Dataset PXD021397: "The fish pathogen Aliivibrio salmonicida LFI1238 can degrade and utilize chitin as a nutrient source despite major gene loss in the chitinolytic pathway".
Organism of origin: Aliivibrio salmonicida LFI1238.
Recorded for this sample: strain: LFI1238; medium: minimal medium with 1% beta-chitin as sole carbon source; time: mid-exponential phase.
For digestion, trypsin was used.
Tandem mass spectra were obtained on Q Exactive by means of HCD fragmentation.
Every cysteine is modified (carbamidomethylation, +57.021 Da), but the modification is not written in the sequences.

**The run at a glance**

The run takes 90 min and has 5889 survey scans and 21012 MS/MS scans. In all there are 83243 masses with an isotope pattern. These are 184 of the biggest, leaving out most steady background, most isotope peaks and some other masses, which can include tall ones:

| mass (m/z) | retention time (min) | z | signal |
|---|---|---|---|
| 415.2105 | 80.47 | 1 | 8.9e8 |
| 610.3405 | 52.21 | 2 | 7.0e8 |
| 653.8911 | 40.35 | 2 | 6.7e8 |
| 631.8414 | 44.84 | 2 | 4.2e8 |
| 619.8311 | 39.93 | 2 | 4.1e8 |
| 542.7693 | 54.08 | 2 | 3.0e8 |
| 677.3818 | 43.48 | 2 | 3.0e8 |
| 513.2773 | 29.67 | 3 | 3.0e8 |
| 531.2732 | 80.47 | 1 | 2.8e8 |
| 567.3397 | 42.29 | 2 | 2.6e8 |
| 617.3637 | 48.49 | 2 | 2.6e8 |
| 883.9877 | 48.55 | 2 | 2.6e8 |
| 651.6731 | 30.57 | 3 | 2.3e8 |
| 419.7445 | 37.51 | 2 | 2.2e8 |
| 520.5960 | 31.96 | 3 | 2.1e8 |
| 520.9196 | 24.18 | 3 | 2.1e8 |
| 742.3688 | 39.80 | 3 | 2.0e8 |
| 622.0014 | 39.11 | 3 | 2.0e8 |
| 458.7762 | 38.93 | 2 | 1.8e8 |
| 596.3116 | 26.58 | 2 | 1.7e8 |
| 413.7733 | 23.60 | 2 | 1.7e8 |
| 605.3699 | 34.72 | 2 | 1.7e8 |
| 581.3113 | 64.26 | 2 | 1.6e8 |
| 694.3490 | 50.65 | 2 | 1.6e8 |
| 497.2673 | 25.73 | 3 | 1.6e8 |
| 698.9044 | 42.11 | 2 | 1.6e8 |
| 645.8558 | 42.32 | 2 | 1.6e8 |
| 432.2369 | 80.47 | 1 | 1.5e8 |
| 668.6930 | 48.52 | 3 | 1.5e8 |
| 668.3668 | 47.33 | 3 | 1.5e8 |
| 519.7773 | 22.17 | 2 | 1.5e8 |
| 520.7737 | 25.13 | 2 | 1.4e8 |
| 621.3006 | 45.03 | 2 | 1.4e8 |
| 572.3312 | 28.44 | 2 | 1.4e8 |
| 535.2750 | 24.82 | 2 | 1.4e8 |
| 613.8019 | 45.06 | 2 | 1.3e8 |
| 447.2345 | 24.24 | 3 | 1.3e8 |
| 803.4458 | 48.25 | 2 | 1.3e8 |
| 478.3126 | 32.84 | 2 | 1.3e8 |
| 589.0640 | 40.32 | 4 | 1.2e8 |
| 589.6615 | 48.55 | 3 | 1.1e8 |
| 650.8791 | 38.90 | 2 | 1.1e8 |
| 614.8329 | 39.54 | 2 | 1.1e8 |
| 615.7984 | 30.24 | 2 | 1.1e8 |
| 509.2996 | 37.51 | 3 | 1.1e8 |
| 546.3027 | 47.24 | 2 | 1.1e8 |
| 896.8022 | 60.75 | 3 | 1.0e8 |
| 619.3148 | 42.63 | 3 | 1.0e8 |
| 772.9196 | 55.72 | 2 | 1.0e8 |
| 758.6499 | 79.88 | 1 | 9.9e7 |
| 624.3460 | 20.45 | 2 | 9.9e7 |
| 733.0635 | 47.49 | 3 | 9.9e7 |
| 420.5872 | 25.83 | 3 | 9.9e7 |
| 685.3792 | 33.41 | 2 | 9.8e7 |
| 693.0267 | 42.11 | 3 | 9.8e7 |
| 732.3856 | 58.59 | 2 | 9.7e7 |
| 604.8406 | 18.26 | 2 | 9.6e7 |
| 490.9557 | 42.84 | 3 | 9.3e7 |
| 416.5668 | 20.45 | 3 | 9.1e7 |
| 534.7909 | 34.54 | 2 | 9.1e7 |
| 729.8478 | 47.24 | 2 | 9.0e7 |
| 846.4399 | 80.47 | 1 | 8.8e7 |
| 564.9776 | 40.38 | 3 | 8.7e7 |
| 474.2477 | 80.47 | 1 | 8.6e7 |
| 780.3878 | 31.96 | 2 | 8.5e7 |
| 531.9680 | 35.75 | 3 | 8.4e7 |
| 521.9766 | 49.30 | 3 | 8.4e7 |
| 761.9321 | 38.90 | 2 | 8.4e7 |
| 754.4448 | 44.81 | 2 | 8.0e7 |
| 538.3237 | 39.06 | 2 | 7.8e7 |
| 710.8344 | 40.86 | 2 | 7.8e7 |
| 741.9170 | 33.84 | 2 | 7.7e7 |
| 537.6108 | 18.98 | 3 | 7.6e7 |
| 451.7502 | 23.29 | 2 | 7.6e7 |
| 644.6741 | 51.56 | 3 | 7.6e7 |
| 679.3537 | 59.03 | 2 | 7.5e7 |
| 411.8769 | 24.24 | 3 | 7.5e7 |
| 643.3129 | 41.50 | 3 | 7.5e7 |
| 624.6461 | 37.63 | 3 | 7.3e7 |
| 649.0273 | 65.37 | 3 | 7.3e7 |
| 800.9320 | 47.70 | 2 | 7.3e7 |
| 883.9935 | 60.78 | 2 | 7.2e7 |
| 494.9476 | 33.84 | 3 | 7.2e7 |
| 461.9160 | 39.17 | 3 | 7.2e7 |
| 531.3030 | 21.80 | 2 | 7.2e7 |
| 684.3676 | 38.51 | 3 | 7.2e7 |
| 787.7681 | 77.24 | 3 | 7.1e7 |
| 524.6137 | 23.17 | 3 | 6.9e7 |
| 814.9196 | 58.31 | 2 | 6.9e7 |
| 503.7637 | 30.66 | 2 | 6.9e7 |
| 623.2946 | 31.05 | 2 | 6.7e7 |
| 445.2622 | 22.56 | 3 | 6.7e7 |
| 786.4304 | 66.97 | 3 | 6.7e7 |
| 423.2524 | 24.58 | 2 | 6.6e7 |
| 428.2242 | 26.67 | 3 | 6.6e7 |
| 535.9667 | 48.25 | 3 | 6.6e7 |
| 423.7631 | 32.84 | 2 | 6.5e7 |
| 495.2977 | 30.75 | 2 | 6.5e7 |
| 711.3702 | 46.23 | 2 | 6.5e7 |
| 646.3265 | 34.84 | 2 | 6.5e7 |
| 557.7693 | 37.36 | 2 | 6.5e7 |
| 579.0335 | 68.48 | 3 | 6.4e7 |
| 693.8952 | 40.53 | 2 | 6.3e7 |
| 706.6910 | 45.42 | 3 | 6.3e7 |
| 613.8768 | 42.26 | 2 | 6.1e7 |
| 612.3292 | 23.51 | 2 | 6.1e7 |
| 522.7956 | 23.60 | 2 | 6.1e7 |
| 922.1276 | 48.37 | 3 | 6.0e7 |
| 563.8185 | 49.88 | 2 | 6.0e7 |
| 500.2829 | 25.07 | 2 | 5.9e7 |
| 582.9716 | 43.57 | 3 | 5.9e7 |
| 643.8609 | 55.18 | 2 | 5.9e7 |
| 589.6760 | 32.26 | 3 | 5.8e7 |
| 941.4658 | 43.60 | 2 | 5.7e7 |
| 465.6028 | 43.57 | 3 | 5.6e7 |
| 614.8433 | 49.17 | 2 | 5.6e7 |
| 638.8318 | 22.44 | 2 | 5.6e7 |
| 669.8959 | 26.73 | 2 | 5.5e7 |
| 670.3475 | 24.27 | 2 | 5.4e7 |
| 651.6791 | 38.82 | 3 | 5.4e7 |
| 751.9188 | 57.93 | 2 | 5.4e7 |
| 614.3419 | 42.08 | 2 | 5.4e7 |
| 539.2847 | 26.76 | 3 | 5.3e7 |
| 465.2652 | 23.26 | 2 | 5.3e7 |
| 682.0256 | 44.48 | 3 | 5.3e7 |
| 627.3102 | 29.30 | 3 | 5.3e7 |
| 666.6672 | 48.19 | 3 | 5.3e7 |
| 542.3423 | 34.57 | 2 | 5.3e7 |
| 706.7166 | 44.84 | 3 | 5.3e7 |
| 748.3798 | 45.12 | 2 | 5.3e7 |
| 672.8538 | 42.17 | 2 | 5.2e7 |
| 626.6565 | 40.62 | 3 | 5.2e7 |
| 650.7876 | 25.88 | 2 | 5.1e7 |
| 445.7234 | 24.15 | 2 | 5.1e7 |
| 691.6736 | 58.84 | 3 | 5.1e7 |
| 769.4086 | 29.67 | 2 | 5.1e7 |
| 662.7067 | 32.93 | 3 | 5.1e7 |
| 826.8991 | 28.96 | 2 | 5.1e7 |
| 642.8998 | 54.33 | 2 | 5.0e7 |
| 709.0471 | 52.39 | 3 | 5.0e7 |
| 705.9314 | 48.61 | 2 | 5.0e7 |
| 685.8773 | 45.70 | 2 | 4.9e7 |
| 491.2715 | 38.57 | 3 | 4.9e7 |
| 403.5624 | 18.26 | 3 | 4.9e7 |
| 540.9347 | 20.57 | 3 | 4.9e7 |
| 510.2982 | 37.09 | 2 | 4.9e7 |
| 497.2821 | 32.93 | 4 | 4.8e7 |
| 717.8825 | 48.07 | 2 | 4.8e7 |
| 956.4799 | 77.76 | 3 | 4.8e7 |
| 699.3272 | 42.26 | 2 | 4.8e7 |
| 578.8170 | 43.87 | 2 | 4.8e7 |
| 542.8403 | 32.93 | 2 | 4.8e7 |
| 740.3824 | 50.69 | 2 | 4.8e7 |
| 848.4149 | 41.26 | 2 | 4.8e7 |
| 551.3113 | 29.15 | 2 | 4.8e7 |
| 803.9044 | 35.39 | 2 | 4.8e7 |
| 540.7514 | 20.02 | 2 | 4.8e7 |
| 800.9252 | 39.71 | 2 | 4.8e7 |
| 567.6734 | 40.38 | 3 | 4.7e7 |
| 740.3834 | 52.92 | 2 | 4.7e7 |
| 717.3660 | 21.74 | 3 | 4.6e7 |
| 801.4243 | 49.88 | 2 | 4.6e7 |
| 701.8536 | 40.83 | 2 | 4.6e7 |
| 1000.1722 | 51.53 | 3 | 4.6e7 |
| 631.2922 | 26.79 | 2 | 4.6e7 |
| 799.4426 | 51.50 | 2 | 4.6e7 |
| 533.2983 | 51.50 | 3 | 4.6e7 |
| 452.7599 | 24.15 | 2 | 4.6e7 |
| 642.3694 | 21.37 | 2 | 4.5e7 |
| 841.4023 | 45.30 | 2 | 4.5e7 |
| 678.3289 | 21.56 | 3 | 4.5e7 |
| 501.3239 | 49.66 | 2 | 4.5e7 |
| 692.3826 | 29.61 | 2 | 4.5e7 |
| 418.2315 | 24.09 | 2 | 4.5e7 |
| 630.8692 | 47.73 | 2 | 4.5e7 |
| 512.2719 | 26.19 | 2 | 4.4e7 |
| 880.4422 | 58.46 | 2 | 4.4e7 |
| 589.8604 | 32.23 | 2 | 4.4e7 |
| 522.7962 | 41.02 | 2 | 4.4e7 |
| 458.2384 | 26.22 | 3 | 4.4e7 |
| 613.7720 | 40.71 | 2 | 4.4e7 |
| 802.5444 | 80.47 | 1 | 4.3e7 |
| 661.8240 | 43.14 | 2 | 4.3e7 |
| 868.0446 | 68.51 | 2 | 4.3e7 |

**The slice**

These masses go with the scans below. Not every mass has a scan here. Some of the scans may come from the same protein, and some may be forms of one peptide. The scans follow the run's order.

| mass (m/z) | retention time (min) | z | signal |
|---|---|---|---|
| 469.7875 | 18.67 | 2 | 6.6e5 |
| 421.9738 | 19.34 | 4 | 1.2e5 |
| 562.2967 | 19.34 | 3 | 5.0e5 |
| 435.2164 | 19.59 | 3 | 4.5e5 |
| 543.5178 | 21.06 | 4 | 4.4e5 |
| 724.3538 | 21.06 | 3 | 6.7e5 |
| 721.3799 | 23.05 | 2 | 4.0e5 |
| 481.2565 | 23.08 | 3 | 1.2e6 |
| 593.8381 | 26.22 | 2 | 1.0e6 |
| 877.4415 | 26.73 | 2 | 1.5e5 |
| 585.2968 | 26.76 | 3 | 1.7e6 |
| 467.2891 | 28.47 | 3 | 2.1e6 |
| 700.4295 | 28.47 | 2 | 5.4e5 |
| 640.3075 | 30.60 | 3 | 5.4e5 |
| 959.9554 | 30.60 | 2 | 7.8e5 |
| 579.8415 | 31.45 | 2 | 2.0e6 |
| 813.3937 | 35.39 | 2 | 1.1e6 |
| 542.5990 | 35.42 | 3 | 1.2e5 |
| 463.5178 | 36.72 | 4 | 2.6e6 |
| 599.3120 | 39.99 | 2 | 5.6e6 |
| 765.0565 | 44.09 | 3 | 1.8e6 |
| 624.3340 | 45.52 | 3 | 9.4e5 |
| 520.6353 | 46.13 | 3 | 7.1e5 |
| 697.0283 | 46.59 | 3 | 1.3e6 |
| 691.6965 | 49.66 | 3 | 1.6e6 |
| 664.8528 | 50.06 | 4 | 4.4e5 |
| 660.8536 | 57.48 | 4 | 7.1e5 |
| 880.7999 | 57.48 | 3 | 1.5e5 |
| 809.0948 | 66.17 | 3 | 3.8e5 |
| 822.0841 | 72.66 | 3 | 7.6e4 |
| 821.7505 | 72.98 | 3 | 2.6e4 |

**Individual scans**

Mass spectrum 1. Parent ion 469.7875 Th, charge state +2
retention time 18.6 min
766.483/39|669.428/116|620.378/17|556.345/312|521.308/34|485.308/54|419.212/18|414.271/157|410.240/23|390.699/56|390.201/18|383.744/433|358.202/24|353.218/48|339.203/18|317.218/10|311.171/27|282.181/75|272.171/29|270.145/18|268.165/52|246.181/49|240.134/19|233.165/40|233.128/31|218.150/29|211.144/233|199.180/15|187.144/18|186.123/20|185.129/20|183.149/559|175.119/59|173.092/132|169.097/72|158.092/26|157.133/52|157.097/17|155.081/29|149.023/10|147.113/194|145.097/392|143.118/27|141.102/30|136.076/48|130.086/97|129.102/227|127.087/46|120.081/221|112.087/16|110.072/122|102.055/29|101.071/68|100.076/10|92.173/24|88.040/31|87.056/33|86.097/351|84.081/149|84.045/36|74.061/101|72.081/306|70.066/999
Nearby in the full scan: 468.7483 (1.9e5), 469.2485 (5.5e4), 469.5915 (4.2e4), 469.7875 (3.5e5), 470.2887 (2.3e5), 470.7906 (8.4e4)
Best hit: TAPLAAPAVK
How sure: 99%
Other candidates: nothing close
Peak annotations:
y1	147.113
y2	246.181
y3	317.218
y4	414.271
y5	485.308
y6	556.345
y7	669.428
y8	766.483
y8²⁺	383.744
b2	173.092
b3	270.145
y1-H2O	129.102
y1-NH3	130.086
b2-H2O	155.081
a1	74.061
a2	145.097
internal AP-CO	141.102
internal LA-CO	157.133
internal AP	169.097
internal PL-CO	183.149
internal LA	185.129
internal PL	211.144
internal AAP	240.134
internal PAV	268.165
internal APL	282.181
internal AAPA	311.171
internal APAV	339.203
internal APLA	353.218
internal PLAAPA	521.308
immonium P	70.066
immonium V	72.081
immonium K-NH3	84.081
immonium L/I	86.097

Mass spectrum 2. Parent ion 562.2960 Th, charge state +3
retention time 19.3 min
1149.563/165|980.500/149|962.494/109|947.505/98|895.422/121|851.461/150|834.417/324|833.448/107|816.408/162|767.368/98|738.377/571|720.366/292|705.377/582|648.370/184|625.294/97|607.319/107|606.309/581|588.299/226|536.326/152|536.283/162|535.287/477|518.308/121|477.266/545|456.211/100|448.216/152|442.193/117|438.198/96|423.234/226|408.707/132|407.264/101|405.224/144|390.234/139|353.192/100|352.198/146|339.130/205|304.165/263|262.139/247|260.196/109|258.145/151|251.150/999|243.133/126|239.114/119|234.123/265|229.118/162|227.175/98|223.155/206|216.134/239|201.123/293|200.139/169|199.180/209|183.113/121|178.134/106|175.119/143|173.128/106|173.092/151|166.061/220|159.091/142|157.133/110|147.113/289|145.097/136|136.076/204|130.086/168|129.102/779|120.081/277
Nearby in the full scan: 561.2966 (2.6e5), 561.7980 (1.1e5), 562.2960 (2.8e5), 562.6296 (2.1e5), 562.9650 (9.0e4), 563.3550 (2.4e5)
Best hit: LHTAISDLEVESKDK
How sure: 99%
Other candidates: nothing close
Peak annotations:
y1	147.113
y2	262.139
y3	390.234
y4	477.266
y5	606.309
y6	705.377
y6²⁺	353.192
y7	834.417
y8	947.505
y10	1149.563
b2	251.150
b3	352.198
b4	423.234
b7	738.377
b8	851.461
b9	980.500
y1-H2O	129.102
y1-NH3	130.086
y5-H2O	588.299
y7-H2O	816.408
y7-H2O²⁺	408.707
b4-H2O	405.224
b5-H2O	518.308
b7-H2O	720.366
b8-H2O	833.448
b9-H2O	962.494
a2	223.155
internal TA-CO	145.097
internal TA	173.092
internal IS-CO	173.128
internal IS-H2O	183.113
internal IS	201.123
internal SK	216.134
internal DL	229.118
internal HT	239.114
internal LE	243.133

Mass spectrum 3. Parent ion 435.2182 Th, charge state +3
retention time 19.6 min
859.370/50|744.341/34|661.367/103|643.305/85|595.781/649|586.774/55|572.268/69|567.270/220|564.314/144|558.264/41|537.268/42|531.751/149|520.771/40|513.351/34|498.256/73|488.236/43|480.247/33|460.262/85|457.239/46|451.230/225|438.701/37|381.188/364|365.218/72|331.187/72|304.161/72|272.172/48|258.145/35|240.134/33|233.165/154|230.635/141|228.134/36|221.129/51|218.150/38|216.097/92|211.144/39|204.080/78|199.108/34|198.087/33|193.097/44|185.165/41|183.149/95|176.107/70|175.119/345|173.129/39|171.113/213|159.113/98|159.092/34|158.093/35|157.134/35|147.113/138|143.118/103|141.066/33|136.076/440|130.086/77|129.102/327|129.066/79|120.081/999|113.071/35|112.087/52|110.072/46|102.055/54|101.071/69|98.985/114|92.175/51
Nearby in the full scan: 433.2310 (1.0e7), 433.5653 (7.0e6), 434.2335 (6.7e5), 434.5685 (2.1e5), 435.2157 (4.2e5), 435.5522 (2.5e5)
Best hit: LGASVDWDRER
How sure: 99%
Other candidates: nothing close
Peak annotations:
y1	175.119
y2	304.161
y3	460.262
y3²⁺	230.635
y5²⁺	381.188
y6²⁺	438.701
y7²⁺	488.236
y8²⁺	531.751
y9²⁺	567.270
y10²⁺	595.781
b2	171.113
y1-NH3	158.093
y4-NH3	558.264
y5-NH3	744.341
y6-NH3	859.370
y10-H2O²⁺	586.774
a2	143.118
internal GAS-H2O	198.087
internal GAS	216.097
internal ASV-H2O	240.134
internal ASV	258.145
immonium E	102.055
immonium R-NH3	112.087
immonium W	159.092

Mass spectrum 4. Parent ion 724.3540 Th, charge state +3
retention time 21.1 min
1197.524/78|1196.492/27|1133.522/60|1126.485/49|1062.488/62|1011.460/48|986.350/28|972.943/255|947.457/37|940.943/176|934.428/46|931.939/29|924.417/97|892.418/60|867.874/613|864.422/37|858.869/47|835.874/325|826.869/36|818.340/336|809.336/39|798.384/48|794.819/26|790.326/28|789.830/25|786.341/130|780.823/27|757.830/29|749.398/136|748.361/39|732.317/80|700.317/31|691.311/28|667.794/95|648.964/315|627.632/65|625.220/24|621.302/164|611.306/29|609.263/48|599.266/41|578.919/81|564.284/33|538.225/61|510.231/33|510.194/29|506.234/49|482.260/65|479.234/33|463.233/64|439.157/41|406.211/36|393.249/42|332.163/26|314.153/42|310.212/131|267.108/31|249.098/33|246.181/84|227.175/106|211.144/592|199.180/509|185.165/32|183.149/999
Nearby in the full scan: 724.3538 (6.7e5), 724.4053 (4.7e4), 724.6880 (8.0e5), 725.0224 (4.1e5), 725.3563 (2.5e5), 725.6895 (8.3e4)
Best hit: LIPIVGDEHADM[Oxidation]DKGTGCVK
How sure: 99%
Other candidates: nothing close
Peak annotations:
y2	246.181
y3	406.211
y4	463.233
y5	564.284
y6	621.302
y7	749.398
y8	864.422
y9	1011.460
y9²⁺	506.234
y10	1126.485
y11	1197.524
y11²⁺	599.266
y12²⁺	667.794
y13²⁺	732.317
y14²⁺	789.830
y15²⁺	818.340
y16²⁺	867.874
y17²⁺	924.417
y18²⁺	972.943
y18³⁺	648.964
b2	227.175
y9-CH4SO	947.457
y10-CH4SO	1062.488
y11-CH4SO	1133.522
y13-CH4SO²⁺	700.317
y14-CH4SO²⁺	757.830
y14-H2O²⁺	780.823
y15-CH4SO²⁺	786.341
y15-H2O²⁺	809.336
y16-CH4SO²⁺	835.874
y16-H2O²⁺	858.869
y17-CH4SO²⁺	892.418
y18-CH4SO²⁺	940.943
a2	199.180
internal IP-CO	183.149
internal IP	211.144
internal EH-H2O	249.098
internal EH	267.108
internal PIV	310.212
internal GDEH	439.157
internal PIVGD	482.260
internal PIVGDE	611.306
y14²⁺+i	790.326

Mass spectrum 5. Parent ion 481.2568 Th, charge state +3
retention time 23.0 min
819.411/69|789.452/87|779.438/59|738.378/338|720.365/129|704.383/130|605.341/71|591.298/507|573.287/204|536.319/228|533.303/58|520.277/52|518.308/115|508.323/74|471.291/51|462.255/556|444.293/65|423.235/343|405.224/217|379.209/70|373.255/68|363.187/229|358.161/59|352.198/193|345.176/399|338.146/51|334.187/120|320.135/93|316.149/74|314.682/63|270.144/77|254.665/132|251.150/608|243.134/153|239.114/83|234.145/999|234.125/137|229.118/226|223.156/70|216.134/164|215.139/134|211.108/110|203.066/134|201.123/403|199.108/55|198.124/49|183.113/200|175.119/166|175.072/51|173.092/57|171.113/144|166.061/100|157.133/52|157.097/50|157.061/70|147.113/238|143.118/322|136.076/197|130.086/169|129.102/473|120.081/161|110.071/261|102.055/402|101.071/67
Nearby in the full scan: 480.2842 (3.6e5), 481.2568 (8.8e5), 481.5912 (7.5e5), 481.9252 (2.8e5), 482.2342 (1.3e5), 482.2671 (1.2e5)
Relative to scan 2, this peptide measures about 243.12 Da lighter. The peaks in common include that scan's b2, b3, b4, b7 and y1. Shifted by that mass: that scan's y4 to 234.145 (y2 here), y5 to 363.187 (y3 here), y6 to 462.255 (y4 here), y7 to 591.298 (y5 here), y8 to 704.383 (y6 here).
Best hit: LHTAISDLEVESK
How sure: 99%
Other candidates: nothing close
Peak annotations:
y1	147.113
y2	234.145
y3	363.187
y4	462.255
y5	591.298
y6	704.383
y7	819.411
b2	251.150
b3	352.198
b4	423.235
b5	536.319
b7	738.378
y1-H2O	129.102
y1-NH3	130.086
y2-H2O	216.134
y3-H2O	345.176
y3-H2O²⁺	173.092
y5-H2O	573.287
b3-H2O	334.187
b4-H2O	405.224
b5-H2O	518.308
b6-H2O	605.341
b7-H2O	720.365
a2	223.156
a5	508.323
internal SD-CO	175.072
internal IS-H2O	183.113
internal IS	201.123
internal SD	203.066
internal LE-CO	215.139
internal DL	229.118
internal HT	239.114
internal LE	243.134
internal ISD	316.149
internal DLE	358.161
immonium E	102.055
immonium H	110.071

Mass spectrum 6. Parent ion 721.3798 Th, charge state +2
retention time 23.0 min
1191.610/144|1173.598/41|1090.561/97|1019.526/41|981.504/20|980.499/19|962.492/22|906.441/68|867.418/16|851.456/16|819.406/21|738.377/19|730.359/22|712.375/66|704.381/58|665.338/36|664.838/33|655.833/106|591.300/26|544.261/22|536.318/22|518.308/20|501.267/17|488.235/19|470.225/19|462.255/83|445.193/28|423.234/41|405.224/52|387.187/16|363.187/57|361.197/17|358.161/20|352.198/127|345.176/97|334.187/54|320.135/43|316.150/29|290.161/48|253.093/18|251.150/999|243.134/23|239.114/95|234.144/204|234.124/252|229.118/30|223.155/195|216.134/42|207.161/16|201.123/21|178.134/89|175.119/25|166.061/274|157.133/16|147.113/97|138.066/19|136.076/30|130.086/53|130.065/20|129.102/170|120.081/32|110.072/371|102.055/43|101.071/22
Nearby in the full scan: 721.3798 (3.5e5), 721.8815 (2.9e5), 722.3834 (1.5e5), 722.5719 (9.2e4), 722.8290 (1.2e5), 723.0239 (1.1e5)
The same neutral mass as scan 5, in a different charge state and at about the same time. Recurring here: scan 5's b7, y1, y2, y3, y4, y5, y6 and y7.
Best hit: LHTAISDLEVESK
How sure: 99%
Other candidates: nothing close
Peak annotations:
y1	147.113
y2	234.144
y3	363.187
y4	462.255
y5	591.300
y6	704.381
y7	819.406
y8	906.441
y9	1019.526
y10	1090.561
y11	1191.610
y12²⁺	664.838
b2	251.150
b3	352.198
b4	423.234
b5	536.318
b7	738.377
b8	851.456
b9	980.499
y1-H2O	129.102
y1-NH3	130.086
y2-H2O	216.134
y3-H2O	345.176
y11-H2O	1173.598
y12-H2O²⁺	655.833
b3-H2O	334.187
b4-H2O	405.224
b5-H2O	518.308
b9-H2O	962.492
a2	223.155
p-H2O²⁺	712.375
internal IS	201.123
internal DL	229.118
internal HT	239.114
internal LE	243.134
internal ISD	316.150
internal DLE	358.161
internal AISD	387.187
internal SDLE	445.193
immonium E	102.055
immonium H	110.072
y12²⁺+i	665.338
b9+i	981.504

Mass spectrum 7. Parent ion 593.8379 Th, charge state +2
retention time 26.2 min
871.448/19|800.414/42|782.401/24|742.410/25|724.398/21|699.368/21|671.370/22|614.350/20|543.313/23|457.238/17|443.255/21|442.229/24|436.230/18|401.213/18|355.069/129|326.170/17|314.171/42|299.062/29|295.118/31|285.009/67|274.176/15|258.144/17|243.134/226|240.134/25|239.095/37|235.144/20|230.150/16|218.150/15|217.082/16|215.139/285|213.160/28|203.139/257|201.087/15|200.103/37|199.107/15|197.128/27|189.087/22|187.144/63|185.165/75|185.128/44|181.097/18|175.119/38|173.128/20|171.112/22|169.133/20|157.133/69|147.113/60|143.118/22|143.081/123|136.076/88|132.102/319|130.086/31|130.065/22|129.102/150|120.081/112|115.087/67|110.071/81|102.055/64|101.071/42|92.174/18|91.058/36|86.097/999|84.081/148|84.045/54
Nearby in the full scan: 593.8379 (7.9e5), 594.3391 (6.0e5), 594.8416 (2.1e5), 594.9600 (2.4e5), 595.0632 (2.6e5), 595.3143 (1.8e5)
Best hit: LEAQKETIAAL
How sure: 99%
Other candidates: nothing close
Peak annotations:
y1	132.102
y2	203.139
y3	274.176
b2	243.134
b3	314.171
b4	442.229
b6	699.368
b7	800.414
y2-H2O	185.128
b7-H2O	782.401
a2	215.139
a6	671.370
internal AA-CO	115.087
internal AA	143.081
internal AQ	200.103
internal EA	201.087
internal KE-CO	230.150
internal KE-H2O	240.134
internal KE	258.144
internal EAQK	457.238
immonium E-H2O	84.045
immonium K-NH3	84.081
immonium L/I	86.097
immonium Q	101.071
immonium E	102.055

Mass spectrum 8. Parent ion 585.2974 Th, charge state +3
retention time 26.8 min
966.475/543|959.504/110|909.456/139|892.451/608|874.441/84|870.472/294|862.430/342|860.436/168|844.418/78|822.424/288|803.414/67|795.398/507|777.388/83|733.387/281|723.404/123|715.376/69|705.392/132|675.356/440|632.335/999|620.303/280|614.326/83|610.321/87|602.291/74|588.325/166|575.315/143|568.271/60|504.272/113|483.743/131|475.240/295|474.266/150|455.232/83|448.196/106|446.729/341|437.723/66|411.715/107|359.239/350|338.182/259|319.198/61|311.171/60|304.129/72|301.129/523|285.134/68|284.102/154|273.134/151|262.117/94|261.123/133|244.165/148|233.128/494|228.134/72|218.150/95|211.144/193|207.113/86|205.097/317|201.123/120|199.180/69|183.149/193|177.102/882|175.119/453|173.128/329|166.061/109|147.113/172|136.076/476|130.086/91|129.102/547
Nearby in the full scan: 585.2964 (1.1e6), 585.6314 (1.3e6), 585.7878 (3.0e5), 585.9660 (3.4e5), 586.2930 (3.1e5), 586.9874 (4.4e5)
Best hit: KTFEGGIEPYGTDALR
How sure: 99%
Other candidates: nothing close
Peak annotations:
y1	175.119
y3	359.239
y4	474.266
y5	575.315
y6	632.335
y7	795.398
y8	892.451
y8²⁺	446.729
b6	620.303
b7	733.387
b8	862.430
y6-H2O	614.326
y7-H2O	777.388
y8-H2O	874.441
y8-H2O²⁺	437.723
b6-H2O	602.291
b7-H2O	715.376
b8-H2O	844.418
a7	705.392
internal GGI	228.134
immonium Y	136.076
Probably mixed in: YHFLSGFTAK/2 at m/z 585.80, with y1 147.113, y2 218.150, b2 301.129, y3 319.198, b3 448.196, y6 610.321, y7 723.404, y8 870.472

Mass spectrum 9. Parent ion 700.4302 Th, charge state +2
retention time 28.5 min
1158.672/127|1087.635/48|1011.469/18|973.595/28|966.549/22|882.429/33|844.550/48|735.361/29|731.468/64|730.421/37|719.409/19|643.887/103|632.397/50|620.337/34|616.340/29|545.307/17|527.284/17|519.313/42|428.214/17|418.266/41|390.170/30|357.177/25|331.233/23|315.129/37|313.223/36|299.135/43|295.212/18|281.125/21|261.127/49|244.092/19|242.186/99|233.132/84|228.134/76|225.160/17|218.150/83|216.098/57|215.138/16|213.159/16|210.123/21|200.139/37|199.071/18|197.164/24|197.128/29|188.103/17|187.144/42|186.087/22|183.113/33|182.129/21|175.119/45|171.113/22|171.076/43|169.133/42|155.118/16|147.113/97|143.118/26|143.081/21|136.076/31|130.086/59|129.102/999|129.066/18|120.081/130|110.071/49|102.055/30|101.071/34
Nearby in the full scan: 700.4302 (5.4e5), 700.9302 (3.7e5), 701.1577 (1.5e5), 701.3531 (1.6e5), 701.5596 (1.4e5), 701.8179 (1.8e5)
Best hit: IKANEIVLTSLAK
How sure: 99%
Other candidates: nothing close
Peak annotations:
y1	147.113
y2	218.150
y3	331.233
y4	418.266
y5	519.313
y6	632.397
y7	731.468
y8	844.550
y9	973.595
y10	1087.635
y11	1158.672
y12²⁺	643.887
b2	242.186
b3	313.223
y1-H2O	129.102
y1-NH3	130.086
y2-H2O	200.139
b2-NH3	225.160
b3-H2O	295.212
internal ANE	315.129
internal NEI	357.177
internal ANEI	428.214
immonium E	102.055

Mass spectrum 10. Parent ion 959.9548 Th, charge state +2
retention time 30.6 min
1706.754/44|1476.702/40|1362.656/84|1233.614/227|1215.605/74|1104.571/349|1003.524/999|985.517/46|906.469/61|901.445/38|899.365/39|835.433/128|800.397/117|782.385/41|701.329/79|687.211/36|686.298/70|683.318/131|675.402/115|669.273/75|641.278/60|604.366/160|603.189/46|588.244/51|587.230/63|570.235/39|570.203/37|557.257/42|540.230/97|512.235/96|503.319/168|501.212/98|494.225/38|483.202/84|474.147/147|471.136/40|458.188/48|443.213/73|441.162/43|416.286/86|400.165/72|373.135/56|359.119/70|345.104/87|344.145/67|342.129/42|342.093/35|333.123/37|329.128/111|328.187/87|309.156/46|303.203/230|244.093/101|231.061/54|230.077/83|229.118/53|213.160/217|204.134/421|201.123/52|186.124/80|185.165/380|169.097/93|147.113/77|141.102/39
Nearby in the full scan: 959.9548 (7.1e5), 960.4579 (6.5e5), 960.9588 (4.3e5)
Best hit: VLDDNEETPACATSLVGK
How sure: 99%
Other candidates: nothing close
Peak annotations:
y1	147.113
y2	204.134
y3	303.203
y4	416.286
y5	503.319
y6	604.366
y7	675.402
y8	835.433
y9	906.469
y10	1003.524
y11	1104.571
y12	1233.614
y13	1362.656
y14	1476.702
y16	1706.754
b2	213.160
b3	328.187
b4	443.213
b5	557.257
b6	686.298
y2-H2O	186.124
y10-H2O	985.517
y12-H2O	1215.605
b5-NH3	540.230
b6-NH3	669.273
b8-NH3	899.365
a2	185.165
internal PA-CO	141.102
internal PA	169.097
internal SL	201.123
internal LD	229.118
internal DN	230.077
internal DD	231.061
internal NE	244.093
internal PAC	329.128
internal CAT	333.123
internal LDD	344.145
internal DDN	345.104
internal DNE	359.119
internal NEE	373.135
internal PACA	400.165
internal LDDN	458.188
internal DDNE	474.147
internal PACAT	501.212
internal PACATS	588.244

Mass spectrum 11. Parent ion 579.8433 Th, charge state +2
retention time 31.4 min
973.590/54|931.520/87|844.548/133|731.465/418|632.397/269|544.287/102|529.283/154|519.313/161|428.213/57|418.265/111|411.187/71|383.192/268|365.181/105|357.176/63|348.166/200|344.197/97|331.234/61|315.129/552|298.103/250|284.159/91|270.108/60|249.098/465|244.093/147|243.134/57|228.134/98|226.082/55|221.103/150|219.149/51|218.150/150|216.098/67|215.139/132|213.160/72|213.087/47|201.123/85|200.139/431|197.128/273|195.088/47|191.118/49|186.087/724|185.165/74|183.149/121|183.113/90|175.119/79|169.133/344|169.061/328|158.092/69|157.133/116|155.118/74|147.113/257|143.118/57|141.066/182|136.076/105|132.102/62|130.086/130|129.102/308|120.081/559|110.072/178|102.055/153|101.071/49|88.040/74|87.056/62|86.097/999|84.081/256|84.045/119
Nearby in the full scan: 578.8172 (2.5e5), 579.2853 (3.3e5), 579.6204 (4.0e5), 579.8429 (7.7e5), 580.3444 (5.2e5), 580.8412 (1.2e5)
Relative to scan 9, the neutral mass is about 241.17 Da lighter. Recurring here: that scan's y2, y3, y4, y5, y6, y7, y8 and y9.
Best hit: ANEIVLTSLAK
How sure: 90%
Other candidates: nothing close
Peak annotations:
y1	147.113
y2	218.150
y3	331.234
y4	418.265
y5	519.313
y6	632.397
y7	731.465
y8	844.548
y9	973.590
b2	186.087
b3	315.129
b4	428.213
y1-H2O	129.102
y1-NH3	130.086
y2-H2O	200.139
y2-NH3	201.123
b2-NH3	169.061
b3-NH3	298.103
b4-NH3	411.187
a2	158.092
internal IV-CO	185.165
internal LT-H2O	197.128
internal IV	213.160
internal LT	215.139
internal NE-CO	216.098
internal NE-H2O	226.082
internal EI	243.134
internal NE	244.093
internal NEI	357.176
immonium E-H2O	84.045
immonium K-NH3	84.081
immonium L/I	86.097
immonium N	87.056
immonium E	102.055

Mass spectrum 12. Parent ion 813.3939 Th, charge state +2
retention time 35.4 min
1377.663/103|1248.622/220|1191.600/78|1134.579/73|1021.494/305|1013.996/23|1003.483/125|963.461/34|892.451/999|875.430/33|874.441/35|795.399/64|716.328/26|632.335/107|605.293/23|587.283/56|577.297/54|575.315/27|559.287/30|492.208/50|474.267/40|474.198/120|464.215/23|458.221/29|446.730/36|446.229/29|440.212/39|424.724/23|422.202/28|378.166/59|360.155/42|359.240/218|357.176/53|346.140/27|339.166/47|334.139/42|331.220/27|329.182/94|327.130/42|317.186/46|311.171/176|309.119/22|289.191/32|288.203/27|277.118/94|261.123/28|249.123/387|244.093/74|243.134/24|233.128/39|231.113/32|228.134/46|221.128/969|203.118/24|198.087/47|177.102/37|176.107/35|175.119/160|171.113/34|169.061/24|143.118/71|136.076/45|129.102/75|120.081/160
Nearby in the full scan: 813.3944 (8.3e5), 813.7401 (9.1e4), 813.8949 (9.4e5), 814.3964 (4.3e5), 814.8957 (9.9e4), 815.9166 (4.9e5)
Against scan 8, the neutral mass is about 128.10 Da lighter. Recurring here: that scan's y1, y3, y4, y5, y6, y7, y8 and y8²⁺. Shifted by that mass: that scan's b6 to 492.208 (b5 here), b7 to 605.293 (b6 here).
Best hit: TFEGGIEPYGTDALR
How sure: 99%
Other candidates: nothing close
Peak annotations:
y1	175.119
y2	288.203
y3	359.240
y4	474.267
y5	575.315
y6	632.335
y7	795.399
y8	892.451
y8²⁺	446.730
y9	1021.494
y10	1134.579
y11	1191.600
y12	1248.622
y13	1377.663
b2	249.123
b3	378.166
b5	492.208
b6	605.293
y8-H2O	874.441
y8-NH3	875.430
y9-H2O	1003.483
b2-H2O	231.113
b3-H2O	360.155
b5-H2O	474.198
b6-H2O	587.283
b7-H2O	716.328
a2	221.128
a5	464.215
a6	577.297
internal GI-CO	143.118
internal GI	171.113
internal GGI	228.134
internal PY-CO	233.128
internal IE	243.134
internal EGG	244.093
internal PY	261.123
internal FE	277.118
internal FEG	334.139
internal EGGI	357.176
immonium F	120.081
immonium Y	136.076

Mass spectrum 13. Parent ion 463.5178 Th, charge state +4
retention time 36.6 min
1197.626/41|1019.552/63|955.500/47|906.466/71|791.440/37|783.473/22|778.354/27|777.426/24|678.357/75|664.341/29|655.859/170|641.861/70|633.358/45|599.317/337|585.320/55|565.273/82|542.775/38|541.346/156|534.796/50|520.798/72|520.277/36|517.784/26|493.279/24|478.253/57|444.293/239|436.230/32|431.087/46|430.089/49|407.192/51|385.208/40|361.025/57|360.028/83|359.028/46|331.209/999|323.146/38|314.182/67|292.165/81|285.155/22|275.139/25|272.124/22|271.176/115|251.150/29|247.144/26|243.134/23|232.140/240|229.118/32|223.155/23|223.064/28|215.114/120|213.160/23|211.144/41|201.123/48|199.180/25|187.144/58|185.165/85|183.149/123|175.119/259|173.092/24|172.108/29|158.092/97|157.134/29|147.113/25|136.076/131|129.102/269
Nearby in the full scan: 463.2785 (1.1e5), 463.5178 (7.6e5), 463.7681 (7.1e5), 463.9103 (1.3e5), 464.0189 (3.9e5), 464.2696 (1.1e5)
Best hit: YKDLIGQHIELPIVGR
How sure: 98%
Other candidates: nothing close
Peak annotations:
y1	175.119
y2	232.140
y3	331.209
y4	444.293
y5	541.346
y5²⁺	271.176
y7	783.473
b2	292.165
b3	407.192
b4	520.277
b5	633.358
b8	955.500
b8²⁺	478.253
b9²⁺	534.796
b10	1197.626
b10²⁺	599.317
b11²⁺	655.859
y1-NH3	158.092
y2-NH3	215.114
y3-NH3	314.182
b2-NH3	275.139
internal LP-CO	183.149
internal IV-CO	185.165
internal DL-CO	201.123
internal LP	211.144
internal IV	213.160
internal HI-CO	223.155
internal DL	229.118
internal IE	243.134
internal HI	251.150
internal GQH	323.146
internal IGQH	436.230
internal HIEL	493.279
immonium Y	136.076

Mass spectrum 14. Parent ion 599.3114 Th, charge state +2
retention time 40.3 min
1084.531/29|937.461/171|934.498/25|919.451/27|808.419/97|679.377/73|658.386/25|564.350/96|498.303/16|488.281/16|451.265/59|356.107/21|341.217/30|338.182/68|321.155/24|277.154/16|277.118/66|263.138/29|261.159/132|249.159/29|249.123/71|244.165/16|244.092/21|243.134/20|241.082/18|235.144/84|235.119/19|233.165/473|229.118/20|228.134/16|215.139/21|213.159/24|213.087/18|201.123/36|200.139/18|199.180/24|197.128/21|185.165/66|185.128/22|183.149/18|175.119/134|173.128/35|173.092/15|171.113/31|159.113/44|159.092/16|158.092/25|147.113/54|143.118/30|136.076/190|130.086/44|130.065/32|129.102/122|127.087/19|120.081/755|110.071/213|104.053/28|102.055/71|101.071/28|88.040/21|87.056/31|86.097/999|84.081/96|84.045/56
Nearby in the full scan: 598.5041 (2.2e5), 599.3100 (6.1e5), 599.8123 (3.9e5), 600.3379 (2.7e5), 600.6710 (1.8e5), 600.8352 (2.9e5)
Best hit: LFEEDLIYR
How sure: 99%
Other candidates: nothing close
Peak annotations:
y1	175.119
y2	338.182
y3	451.265
y4	564.350
y5	679.377
y6	808.419
y7	937.461
y8	1084.531
b2	261.159
y1-NH3	158.092
y2-NH3	321.155
y7-H2O	919.451
a2	233.165
internal DL-CO	201.123
internal DL	229.118
internal FE-CO	249.123
internal IY-CO	249.159
internal FE	277.118
internal IY	277.154
immonium E-H2O	84.045
immonium L/I	86.097
immonium D	88.040
immonium E	102.055
immonium F	120.081
immonium Y	136.076

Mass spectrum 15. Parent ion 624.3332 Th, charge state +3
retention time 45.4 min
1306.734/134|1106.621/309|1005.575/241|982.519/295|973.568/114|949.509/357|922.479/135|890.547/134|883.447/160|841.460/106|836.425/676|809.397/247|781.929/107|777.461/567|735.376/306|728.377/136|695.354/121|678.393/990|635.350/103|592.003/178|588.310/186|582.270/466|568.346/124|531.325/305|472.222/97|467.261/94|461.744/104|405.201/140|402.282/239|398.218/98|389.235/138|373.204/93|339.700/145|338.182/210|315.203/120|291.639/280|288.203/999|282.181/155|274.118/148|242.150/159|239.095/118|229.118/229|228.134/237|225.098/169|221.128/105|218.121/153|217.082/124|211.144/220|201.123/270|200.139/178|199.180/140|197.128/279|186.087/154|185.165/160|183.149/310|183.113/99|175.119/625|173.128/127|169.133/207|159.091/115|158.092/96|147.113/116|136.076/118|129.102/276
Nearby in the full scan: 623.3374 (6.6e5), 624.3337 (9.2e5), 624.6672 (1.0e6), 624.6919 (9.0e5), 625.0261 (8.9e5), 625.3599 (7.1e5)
Best hit: HSLPM[Oxidation]INILTFNADIR
How sure: 99%
Other candidates: nothing close
Peak annotations:
y1	175.119
y2	288.203
y5	588.310
y6	735.376
y7	836.425
y8	949.509
b2	225.098
b3	338.182
b4²⁺	218.121
b5	582.270
b5²⁺	291.639
b6	695.354
b7	809.397
b7²⁺	405.201
b8	922.479
b8²⁺	461.744
y1-NH3	158.092
internal PM[Oxidation]IN	472.222

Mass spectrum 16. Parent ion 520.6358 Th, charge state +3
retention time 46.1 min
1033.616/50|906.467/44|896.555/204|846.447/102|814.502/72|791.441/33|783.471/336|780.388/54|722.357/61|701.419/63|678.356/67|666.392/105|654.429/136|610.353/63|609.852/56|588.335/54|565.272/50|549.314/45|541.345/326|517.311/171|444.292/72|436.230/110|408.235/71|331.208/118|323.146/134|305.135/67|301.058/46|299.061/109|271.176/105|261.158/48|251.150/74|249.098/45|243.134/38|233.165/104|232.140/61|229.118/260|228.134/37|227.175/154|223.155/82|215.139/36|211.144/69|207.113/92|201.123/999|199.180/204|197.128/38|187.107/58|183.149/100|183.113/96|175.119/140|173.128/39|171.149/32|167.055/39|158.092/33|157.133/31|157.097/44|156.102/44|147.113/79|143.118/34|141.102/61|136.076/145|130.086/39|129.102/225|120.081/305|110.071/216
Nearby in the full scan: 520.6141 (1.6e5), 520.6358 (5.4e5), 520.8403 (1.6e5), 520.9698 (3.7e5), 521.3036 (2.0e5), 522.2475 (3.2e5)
Against scan 13, this peptide measures about 291.16 Da lighter. The peaks in common include that scan's y1, y2, y3, y4, y5, y5²⁺ and y7. Moved by the same mass: that scan's b4 to 229.118 (b2 here), b10 to 906.467 (b8 here).
Best hit: DLIGQHIELPIVGR
How sure: 99%
Other candidates: nothing close
Peak annotations:
y1	175.119
y2	232.140
y3	331.208
y4	444.292
y5	541.345
y5²⁺	271.176
y6	654.429
y7	783.471
y8	896.555
y9	1033.616
y9²⁺	517.311
y11²⁺	609.852
y12²⁺	666.392
b2	229.118
b8	906.467
y1-NH3	158.092
a2	201.123
internal VG-CO	129.102
internal VG	157.097
internal LP-CO	183.149
internal LI-CO	199.180
internal LP	211.144
internal IE-CO	215.139
internal HI-CO	223.155
internal LI	227.175
internal IE	243.134
internal HI	251.150
internal GQH	323.146
internal IGQH	436.230
immonium H	110.071
y11²⁺+i	610.353

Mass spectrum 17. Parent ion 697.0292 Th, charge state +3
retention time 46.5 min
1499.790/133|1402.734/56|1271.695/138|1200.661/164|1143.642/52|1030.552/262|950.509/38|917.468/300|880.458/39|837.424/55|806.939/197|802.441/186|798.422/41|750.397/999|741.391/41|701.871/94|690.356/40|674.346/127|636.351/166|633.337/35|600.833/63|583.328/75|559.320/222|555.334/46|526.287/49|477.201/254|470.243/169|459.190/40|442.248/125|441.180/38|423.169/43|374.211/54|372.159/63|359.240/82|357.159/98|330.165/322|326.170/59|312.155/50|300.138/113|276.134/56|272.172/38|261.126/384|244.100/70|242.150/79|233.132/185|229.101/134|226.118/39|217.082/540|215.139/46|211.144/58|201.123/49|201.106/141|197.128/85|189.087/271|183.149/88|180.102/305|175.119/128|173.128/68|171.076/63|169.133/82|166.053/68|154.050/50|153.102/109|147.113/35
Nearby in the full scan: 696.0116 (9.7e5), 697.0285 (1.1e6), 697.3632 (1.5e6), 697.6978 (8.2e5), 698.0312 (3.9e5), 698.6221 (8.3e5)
Best hit: SELM[Oxidation]IPMAGLIDKDAELAR
How sure: 99%
Other candidates: nothing close
Peak annotations:
y1	175.119
y3	359.240
y5	559.320
y6	674.346
y7	802.441
y8	917.468
y9	1030.552
y10	1143.642
y11	1200.661
y11²⁺	600.833
y12	1271.695
y12²⁺	636.351
y13	1402.734
y13²⁺	701.871
y14	1499.790
y14²⁺	750.397
y15²⁺	806.939
y16²⁺	880.458
b2	217.082
b3	330.165
b4	477.201
y14-H2O²⁺	741.391
y15-NH3²⁺	798.422
b3-H2O	312.155
b4-H2O	459.190
b5-CH4SO	526.287
a2	189.087
internal IP-CO	183.149
internal PM-CO	201.106
internal IP	211.144
internal PM	229.101
internal LM[Oxidation]-CO	233.132
internal AGL	242.150
internal LM[Oxidation]	261.126
internal PMA	300.138
internal PMAG	357.159
internal LM[Oxidation]I	374.211
internal PMAGL	470.243
internal PMAGLI	583.328
Probably mixed in: NSQLLFGPFVDR/2 at m/z 696.87, with y5 633.337, y6 690.356, y7 837.424, y8 950.509

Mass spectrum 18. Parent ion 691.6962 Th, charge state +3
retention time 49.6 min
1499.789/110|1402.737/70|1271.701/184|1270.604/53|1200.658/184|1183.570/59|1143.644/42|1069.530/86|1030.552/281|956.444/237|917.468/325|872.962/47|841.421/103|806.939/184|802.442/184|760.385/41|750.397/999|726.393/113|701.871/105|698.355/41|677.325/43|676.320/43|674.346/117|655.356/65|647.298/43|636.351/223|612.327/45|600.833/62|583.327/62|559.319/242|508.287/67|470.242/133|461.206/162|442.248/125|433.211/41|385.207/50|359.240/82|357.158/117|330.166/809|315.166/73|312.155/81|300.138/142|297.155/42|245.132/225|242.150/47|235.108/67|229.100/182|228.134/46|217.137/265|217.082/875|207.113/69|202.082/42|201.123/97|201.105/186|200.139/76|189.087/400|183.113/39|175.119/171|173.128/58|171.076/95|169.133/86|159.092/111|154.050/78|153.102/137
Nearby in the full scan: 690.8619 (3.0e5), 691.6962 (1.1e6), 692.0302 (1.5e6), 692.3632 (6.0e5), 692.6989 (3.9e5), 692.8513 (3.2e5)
Compared with scan 17, this peptide measures about 16.00 Da lighter. Shared peaks include that scan's y11²⁺, y12, y12²⁺, y13, y13²⁺, y14, y14²⁺ and y15²⁺. Moved by the same mass: that scan's b4 to 461.206.
Best hit: SELMIPMAGLIDKDAELAR
How sure: 99%
Other candidates: nothing close
Peak annotations:
y1	175.119
y3	359.240
y5	559.319
y6	674.346
y7	802.442
y8	917.468
y9	1030.552
y10	1143.644
y11	1200.658
y11²⁺	600.833
y12	1271.701
y12²⁺	636.351
y13	1402.737
y13²⁺	701.871
y14	1499.789
y14²⁺	750.397
y15²⁺	806.939
b2	217.082
b3	330.166
b4	461.206
b3-H2O	312.155
a2	189.087
a4	433.211
internal PM-CO	201.105
internal LM-CO	217.137
internal PM	229.100
internal AGL	242.150
internal LM	245.132
internal PMA	300.138
internal PMAG	357.158
internal AELA	385.207
internal PMAGL	470.242
internal PMAGLI	583.327
Probably mixed in: LSNLDDAFSVFR/2 at m/z 692.35, with b2 201.123, b3 315.166, y4 508.287, y5 655.356, y6 726.393, y7 841.421, y8 956.444, y9 1069.530, y10 1183.570, y11 1270.604

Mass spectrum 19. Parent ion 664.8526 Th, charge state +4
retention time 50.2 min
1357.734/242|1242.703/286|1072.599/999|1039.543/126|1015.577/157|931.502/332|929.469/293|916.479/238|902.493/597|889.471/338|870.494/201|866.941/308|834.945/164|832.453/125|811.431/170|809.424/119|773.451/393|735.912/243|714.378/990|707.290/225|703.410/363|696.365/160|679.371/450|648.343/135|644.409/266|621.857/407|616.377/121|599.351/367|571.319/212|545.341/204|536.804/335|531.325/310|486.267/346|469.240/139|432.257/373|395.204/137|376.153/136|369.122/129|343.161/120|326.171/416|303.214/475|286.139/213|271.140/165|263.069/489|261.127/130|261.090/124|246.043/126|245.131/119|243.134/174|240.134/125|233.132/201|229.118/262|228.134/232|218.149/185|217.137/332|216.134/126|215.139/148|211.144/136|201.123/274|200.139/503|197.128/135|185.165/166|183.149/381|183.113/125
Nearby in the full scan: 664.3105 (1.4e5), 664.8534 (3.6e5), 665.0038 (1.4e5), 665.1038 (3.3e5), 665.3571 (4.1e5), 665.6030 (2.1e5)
Best hit: SKGNVLDPIDM[Oxidation]IDGIGLEELVEKR
How sure: 99%
Other candidates: nothing close
Peak annotations:
y2	303.214
y3	432.257
y4	531.325
y5	644.409
y6	773.451
y7	902.493
y8	1015.577
y9	1072.599
y9²⁺	536.804
y11	1242.703
y11²⁺	621.857
y12	1357.734
y12²⁺	679.371
y13²⁺	735.912
y14²⁺	809.424
y15²⁺	866.941
y17³⁺	648.343
b2	216.134
b5	486.267
b6	599.351
b7	714.378
b8	811.431
b10	1039.543
y15-CH4SO²⁺	834.945
b5-NH3	469.240
b7-H2O	696.365
internal PI-CO	183.149
internal LD-CO	201.123
internal PI	211.144
internal LE-CO	215.139
internal GIG	228.134
internal LD	229.118
internal M[Oxidation]I-CO	233.132
internal LE	243.134
internal M[Oxidation]I	261.127
internal DM[Oxidation]	263.069
internal GNV	271.140
internal IDG	286.139
internal LDP	326.171
internal DGIG	343.161
internal IDM[Oxidation]	376.153
Probably mixed in: AIM[Oxidation]MSDLGLNPMSAGTVIR/3 at m/z 665.00, with y5 545.341, y6 616.377, y7 703.410, y9 931.502

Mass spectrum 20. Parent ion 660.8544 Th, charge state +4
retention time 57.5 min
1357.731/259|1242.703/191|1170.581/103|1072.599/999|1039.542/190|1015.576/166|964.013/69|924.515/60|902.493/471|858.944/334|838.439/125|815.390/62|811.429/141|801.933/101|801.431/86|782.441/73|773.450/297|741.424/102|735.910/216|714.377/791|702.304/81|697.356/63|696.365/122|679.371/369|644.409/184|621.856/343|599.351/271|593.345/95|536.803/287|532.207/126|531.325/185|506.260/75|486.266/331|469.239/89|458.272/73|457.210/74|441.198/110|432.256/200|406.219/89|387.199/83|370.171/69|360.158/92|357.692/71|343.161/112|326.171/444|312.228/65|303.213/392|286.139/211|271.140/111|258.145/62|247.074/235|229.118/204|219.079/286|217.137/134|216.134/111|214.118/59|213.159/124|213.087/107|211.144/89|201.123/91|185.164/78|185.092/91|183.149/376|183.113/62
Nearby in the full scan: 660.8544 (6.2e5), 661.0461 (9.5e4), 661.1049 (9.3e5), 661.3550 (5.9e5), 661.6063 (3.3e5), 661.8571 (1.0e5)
Compared with scan 19, this peptide measures about 15.99 Da lighter. Shared peaks include scan 19's y8, y9, y9²⁺, y11, y11²⁺, y12, y12²⁺ and y13²⁺. Shifted by that mass, divided by the ion's charge: that scan's y14²⁺ to 801.431, y15²⁺ to 858.944.
Best hit: SKGNVLDPIDMIDGIGLEELVEKR
How sure: 99%
Other candidates: nothing close
Peak annotations:
y2	303.213
y3	432.256
y4	531.325
y5	644.409
y6	773.450
y7	902.493
y8	1015.576
y9	1072.599
y9²⁺	536.803
y10²⁺	593.345
y11	1242.703
y11²⁺	621.856
y12	1357.731
y12²⁺	679.371
y13²⁺	735.910
y14²⁺	801.431
y15²⁺	858.944
y17²⁺	964.013
b2	216.134
b4	387.199
b5	486.266
b6	599.351
b7	714.377
b7²⁺	357.692
b8	811.429
b8²⁺	406.219
b9	924.515
b10	1039.542
b11	1170.581
b4-NH3	370.171
b5-NH3	469.239
b7-H2O	696.365
b7-NH3	697.356
a5	458.272
internal PI-CO	183.149
internal DP-CO	185.092
internal VL-CO	185.164
internal LD-CO	201.123
internal PI	211.144
internal DP	213.087
internal VL	213.159
internal NV	214.118
internal DM-CO	219.079
internal LD	229.118
internal DM	247.074
internal EK	258.145
internal GNV	271.140
internal IDG	286.139
internal LDP	326.171
internal DGIG	343.161
internal IDM	360.158
internal DPID	441.198
internal PIDM	457.210
y14²⁺+i	801.933

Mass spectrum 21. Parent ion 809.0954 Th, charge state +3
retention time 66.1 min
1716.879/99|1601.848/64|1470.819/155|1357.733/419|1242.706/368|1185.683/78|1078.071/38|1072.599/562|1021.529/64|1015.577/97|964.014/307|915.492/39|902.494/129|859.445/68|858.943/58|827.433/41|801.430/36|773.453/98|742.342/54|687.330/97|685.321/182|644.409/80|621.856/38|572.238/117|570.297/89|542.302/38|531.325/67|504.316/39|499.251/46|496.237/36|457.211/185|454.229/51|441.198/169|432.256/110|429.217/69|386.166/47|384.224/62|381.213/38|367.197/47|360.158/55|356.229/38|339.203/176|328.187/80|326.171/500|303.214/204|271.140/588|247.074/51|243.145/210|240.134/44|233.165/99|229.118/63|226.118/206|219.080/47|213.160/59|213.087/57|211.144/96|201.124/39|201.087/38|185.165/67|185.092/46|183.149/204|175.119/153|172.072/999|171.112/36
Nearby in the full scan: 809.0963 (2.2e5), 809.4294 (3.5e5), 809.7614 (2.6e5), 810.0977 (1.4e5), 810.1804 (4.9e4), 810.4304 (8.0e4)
Against scan 20, this peptide measures about 215.12 Da lighter. Shared peaks include that scan's y8, y9, y11, y11²⁺, y12, y14²⁺, y15²⁺ and y17²⁺. Shifted by that mass: that scan's b4 to 172.072 (b2 here), b5 to 271.140 (b3 here), b6 to 384.224 (b4 here), b7 to 499.251 (b5 here).
Best hit: GNVLDPIDMIDGIGLEELVEKR
How sure: 99%
Other candidates: nothing close
Peak annotations:
y1	175.119
y2	303.214
y3	432.256
y4	531.325
y5	644.409
y6	773.453
y7	902.494
y8	1015.577
y9	1072.599
y10	1185.683
y11	1242.706
y11²⁺	621.856
y12	1357.733
y13	1470.819
y14	1601.848
y14²⁺	801.430
y15	1716.879
y15²⁺	858.943
y16²⁺	915.492
y17²⁺	964.014
y18²⁺	1021.529
y19²⁺	1078.071
b2	172.072
b3	271.140
b4	384.224
b5	499.251
b4-NH3	367.197
a3	243.145
a4	356.229
internal GI	171.112
internal PI-CO	183.149
internal DP-CO	185.092
internal VL-CO	185.165
internal LD-CO	201.124
internal PI	211.144
internal DP	213.087
internal VL	213.160
internal DM-CO	219.080
internal LD	229.118
internal DM	247.074
internal LDP	326.171
internal VLD	328.187
internal IDM	360.158
internal DPID	441.198
internal PIDM	457.211
internal PIDMI	570.297
internal PIDMID	685.321
y15²⁺+i	859.445

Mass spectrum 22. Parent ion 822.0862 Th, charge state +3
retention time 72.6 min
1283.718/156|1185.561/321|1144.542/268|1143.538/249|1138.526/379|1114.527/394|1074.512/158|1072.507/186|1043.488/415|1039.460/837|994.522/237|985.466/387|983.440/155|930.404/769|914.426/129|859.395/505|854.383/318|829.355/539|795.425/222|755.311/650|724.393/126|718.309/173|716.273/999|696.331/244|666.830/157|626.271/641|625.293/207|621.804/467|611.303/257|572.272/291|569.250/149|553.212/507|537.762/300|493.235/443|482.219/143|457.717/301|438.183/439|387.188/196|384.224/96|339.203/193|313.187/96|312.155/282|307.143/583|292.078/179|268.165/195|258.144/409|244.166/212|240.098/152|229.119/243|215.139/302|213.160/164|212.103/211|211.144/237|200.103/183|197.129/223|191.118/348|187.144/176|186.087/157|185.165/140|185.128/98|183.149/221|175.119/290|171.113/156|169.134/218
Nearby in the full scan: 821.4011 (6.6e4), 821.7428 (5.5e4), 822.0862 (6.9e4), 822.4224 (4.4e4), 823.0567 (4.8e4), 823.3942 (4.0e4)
Best hit: AFPVDEGILAAQLVGQVEGSFCR with an M+1 precursor
How sure: 90%
Other candidates: nothing close
Peak annotations:
y1	175.119
y3	482.219
y4	569.250
y5	626.271
y6	755.311
y7	854.383
y9	1039.460
y10	1138.526
a2	191.118

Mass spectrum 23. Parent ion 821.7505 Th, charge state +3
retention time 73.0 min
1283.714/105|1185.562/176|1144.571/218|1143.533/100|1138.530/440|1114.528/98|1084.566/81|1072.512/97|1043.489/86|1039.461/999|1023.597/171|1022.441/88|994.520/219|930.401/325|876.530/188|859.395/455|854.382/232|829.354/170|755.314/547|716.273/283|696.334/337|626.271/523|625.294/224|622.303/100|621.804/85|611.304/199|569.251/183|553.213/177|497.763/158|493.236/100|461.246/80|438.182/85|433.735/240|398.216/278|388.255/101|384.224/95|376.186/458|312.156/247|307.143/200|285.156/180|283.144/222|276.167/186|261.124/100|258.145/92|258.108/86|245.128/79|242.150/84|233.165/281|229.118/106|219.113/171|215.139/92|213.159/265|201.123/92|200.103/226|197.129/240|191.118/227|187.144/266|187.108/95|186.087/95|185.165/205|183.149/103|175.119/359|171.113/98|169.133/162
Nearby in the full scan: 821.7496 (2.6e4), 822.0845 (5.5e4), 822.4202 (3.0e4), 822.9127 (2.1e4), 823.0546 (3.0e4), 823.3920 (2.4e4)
Best hit: AFPVDEGILAAQLVGQVEGSFCR
How sure: 90%
Other candidates: nothing close
Peak annotations:
y1	175.119
y4	569.251
y5	626.271
y6	755.314
y7	854.382
y9	1039.461
y10	1138.530
b2	219.113
b11	1084.566
y9-NH3	1022.441
a2	191.118
internal VGQ	285.156
internal PVD	312.156
internal LAAQ	384.224
internal PVDEGI	611.304

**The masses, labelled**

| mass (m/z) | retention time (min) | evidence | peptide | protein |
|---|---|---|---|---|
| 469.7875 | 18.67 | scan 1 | TAPLAAPAVK | valS |
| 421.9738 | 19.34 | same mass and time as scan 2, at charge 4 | LHTAISDLEVESKDK | valS |
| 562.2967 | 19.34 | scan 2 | LHTAISDLEVESKDK | valS |
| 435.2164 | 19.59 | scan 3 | LGASVDWDRER | valS |
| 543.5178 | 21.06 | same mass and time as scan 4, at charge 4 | LIPIVGDEHADM[Oxidation]DKGTGCVK | valS |
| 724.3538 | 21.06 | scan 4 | LIPIVGDEHADM[Oxidation]DKGTGCVK | valS |
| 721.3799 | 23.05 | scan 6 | LHTAISDLEVESK | valS |
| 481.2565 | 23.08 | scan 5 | LHTAISDLEVESK | valS |
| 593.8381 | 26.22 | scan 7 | LEAQKETIAAL | valS |
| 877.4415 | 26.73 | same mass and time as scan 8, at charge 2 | KTFEGGIEPYGTDALR | valS |
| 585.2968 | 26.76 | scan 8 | KTFEGGIEPYGTDALR | valS |
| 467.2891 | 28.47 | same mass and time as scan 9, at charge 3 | IKANEIVLTSLAK | valS |
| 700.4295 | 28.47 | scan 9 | IKANEIVLTSLAK | valS |
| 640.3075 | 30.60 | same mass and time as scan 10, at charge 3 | VLDDNEETPACATSLVGK | valS |
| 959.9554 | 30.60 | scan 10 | VLDDNEETPACATSLVGK | valS |
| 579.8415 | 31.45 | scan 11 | ANEIVLTSLAK | valS |
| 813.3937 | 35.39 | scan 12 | TFEGGIEPYGTDALR | valS |
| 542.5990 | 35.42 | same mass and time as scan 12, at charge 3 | TFEGGIEPYGTDALR | valS |
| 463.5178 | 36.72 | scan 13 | YKDLIGQHIELPIVGR | valS |
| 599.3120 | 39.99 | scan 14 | LFEEDLIYR | valS |
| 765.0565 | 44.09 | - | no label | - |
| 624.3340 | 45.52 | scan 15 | HSLPM[Oxidation]INILTFNADIR | valS |
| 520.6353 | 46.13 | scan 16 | DLIGQHIELPIVGR | valS |
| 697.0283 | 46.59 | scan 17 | SELM[Oxidation]IPMAGLIDKDAELAR | valS |
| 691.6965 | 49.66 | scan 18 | SELMIPMAGLIDKDAELAR | valS |
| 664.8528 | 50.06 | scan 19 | SKGNVLDPIDM[Oxidation]IDGIGLEELVEKR | valS |
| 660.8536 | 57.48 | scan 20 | SKGNVLDPIDMIDGIGLEELVEKR | valS |
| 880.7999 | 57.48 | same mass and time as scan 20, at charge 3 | SKGNVLDPIDMIDGIGLEELVEKR | valS |
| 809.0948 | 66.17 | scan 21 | GNVLDPIDMIDGIGLEELVEKR | valS |
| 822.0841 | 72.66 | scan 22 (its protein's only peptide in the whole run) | AFPVDEGILAAQLVGQVEGSFCR with an M+1 precursor | slmA (rests on one peptide) |
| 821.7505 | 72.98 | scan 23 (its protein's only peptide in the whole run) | AFPVDEGILAAQLVGQVEGSFCR | slmA (rests on one peptide) |

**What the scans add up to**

- Scans 1, 2, 3, 4, 5, 6, 7, 8, 9, 10, 11, 12, 13, 14, 15, 16, 17, 18, 19, 20 and 21: 18 peptides of Valine--tRNA ligase (valS, B6EMT0). These scans cover residues 132-142, 160-168, 179-193, 242-277, 293-308, 386-395, 558-581, 600-615, 839-851, 857-893 and 943-953 of its 953 residues.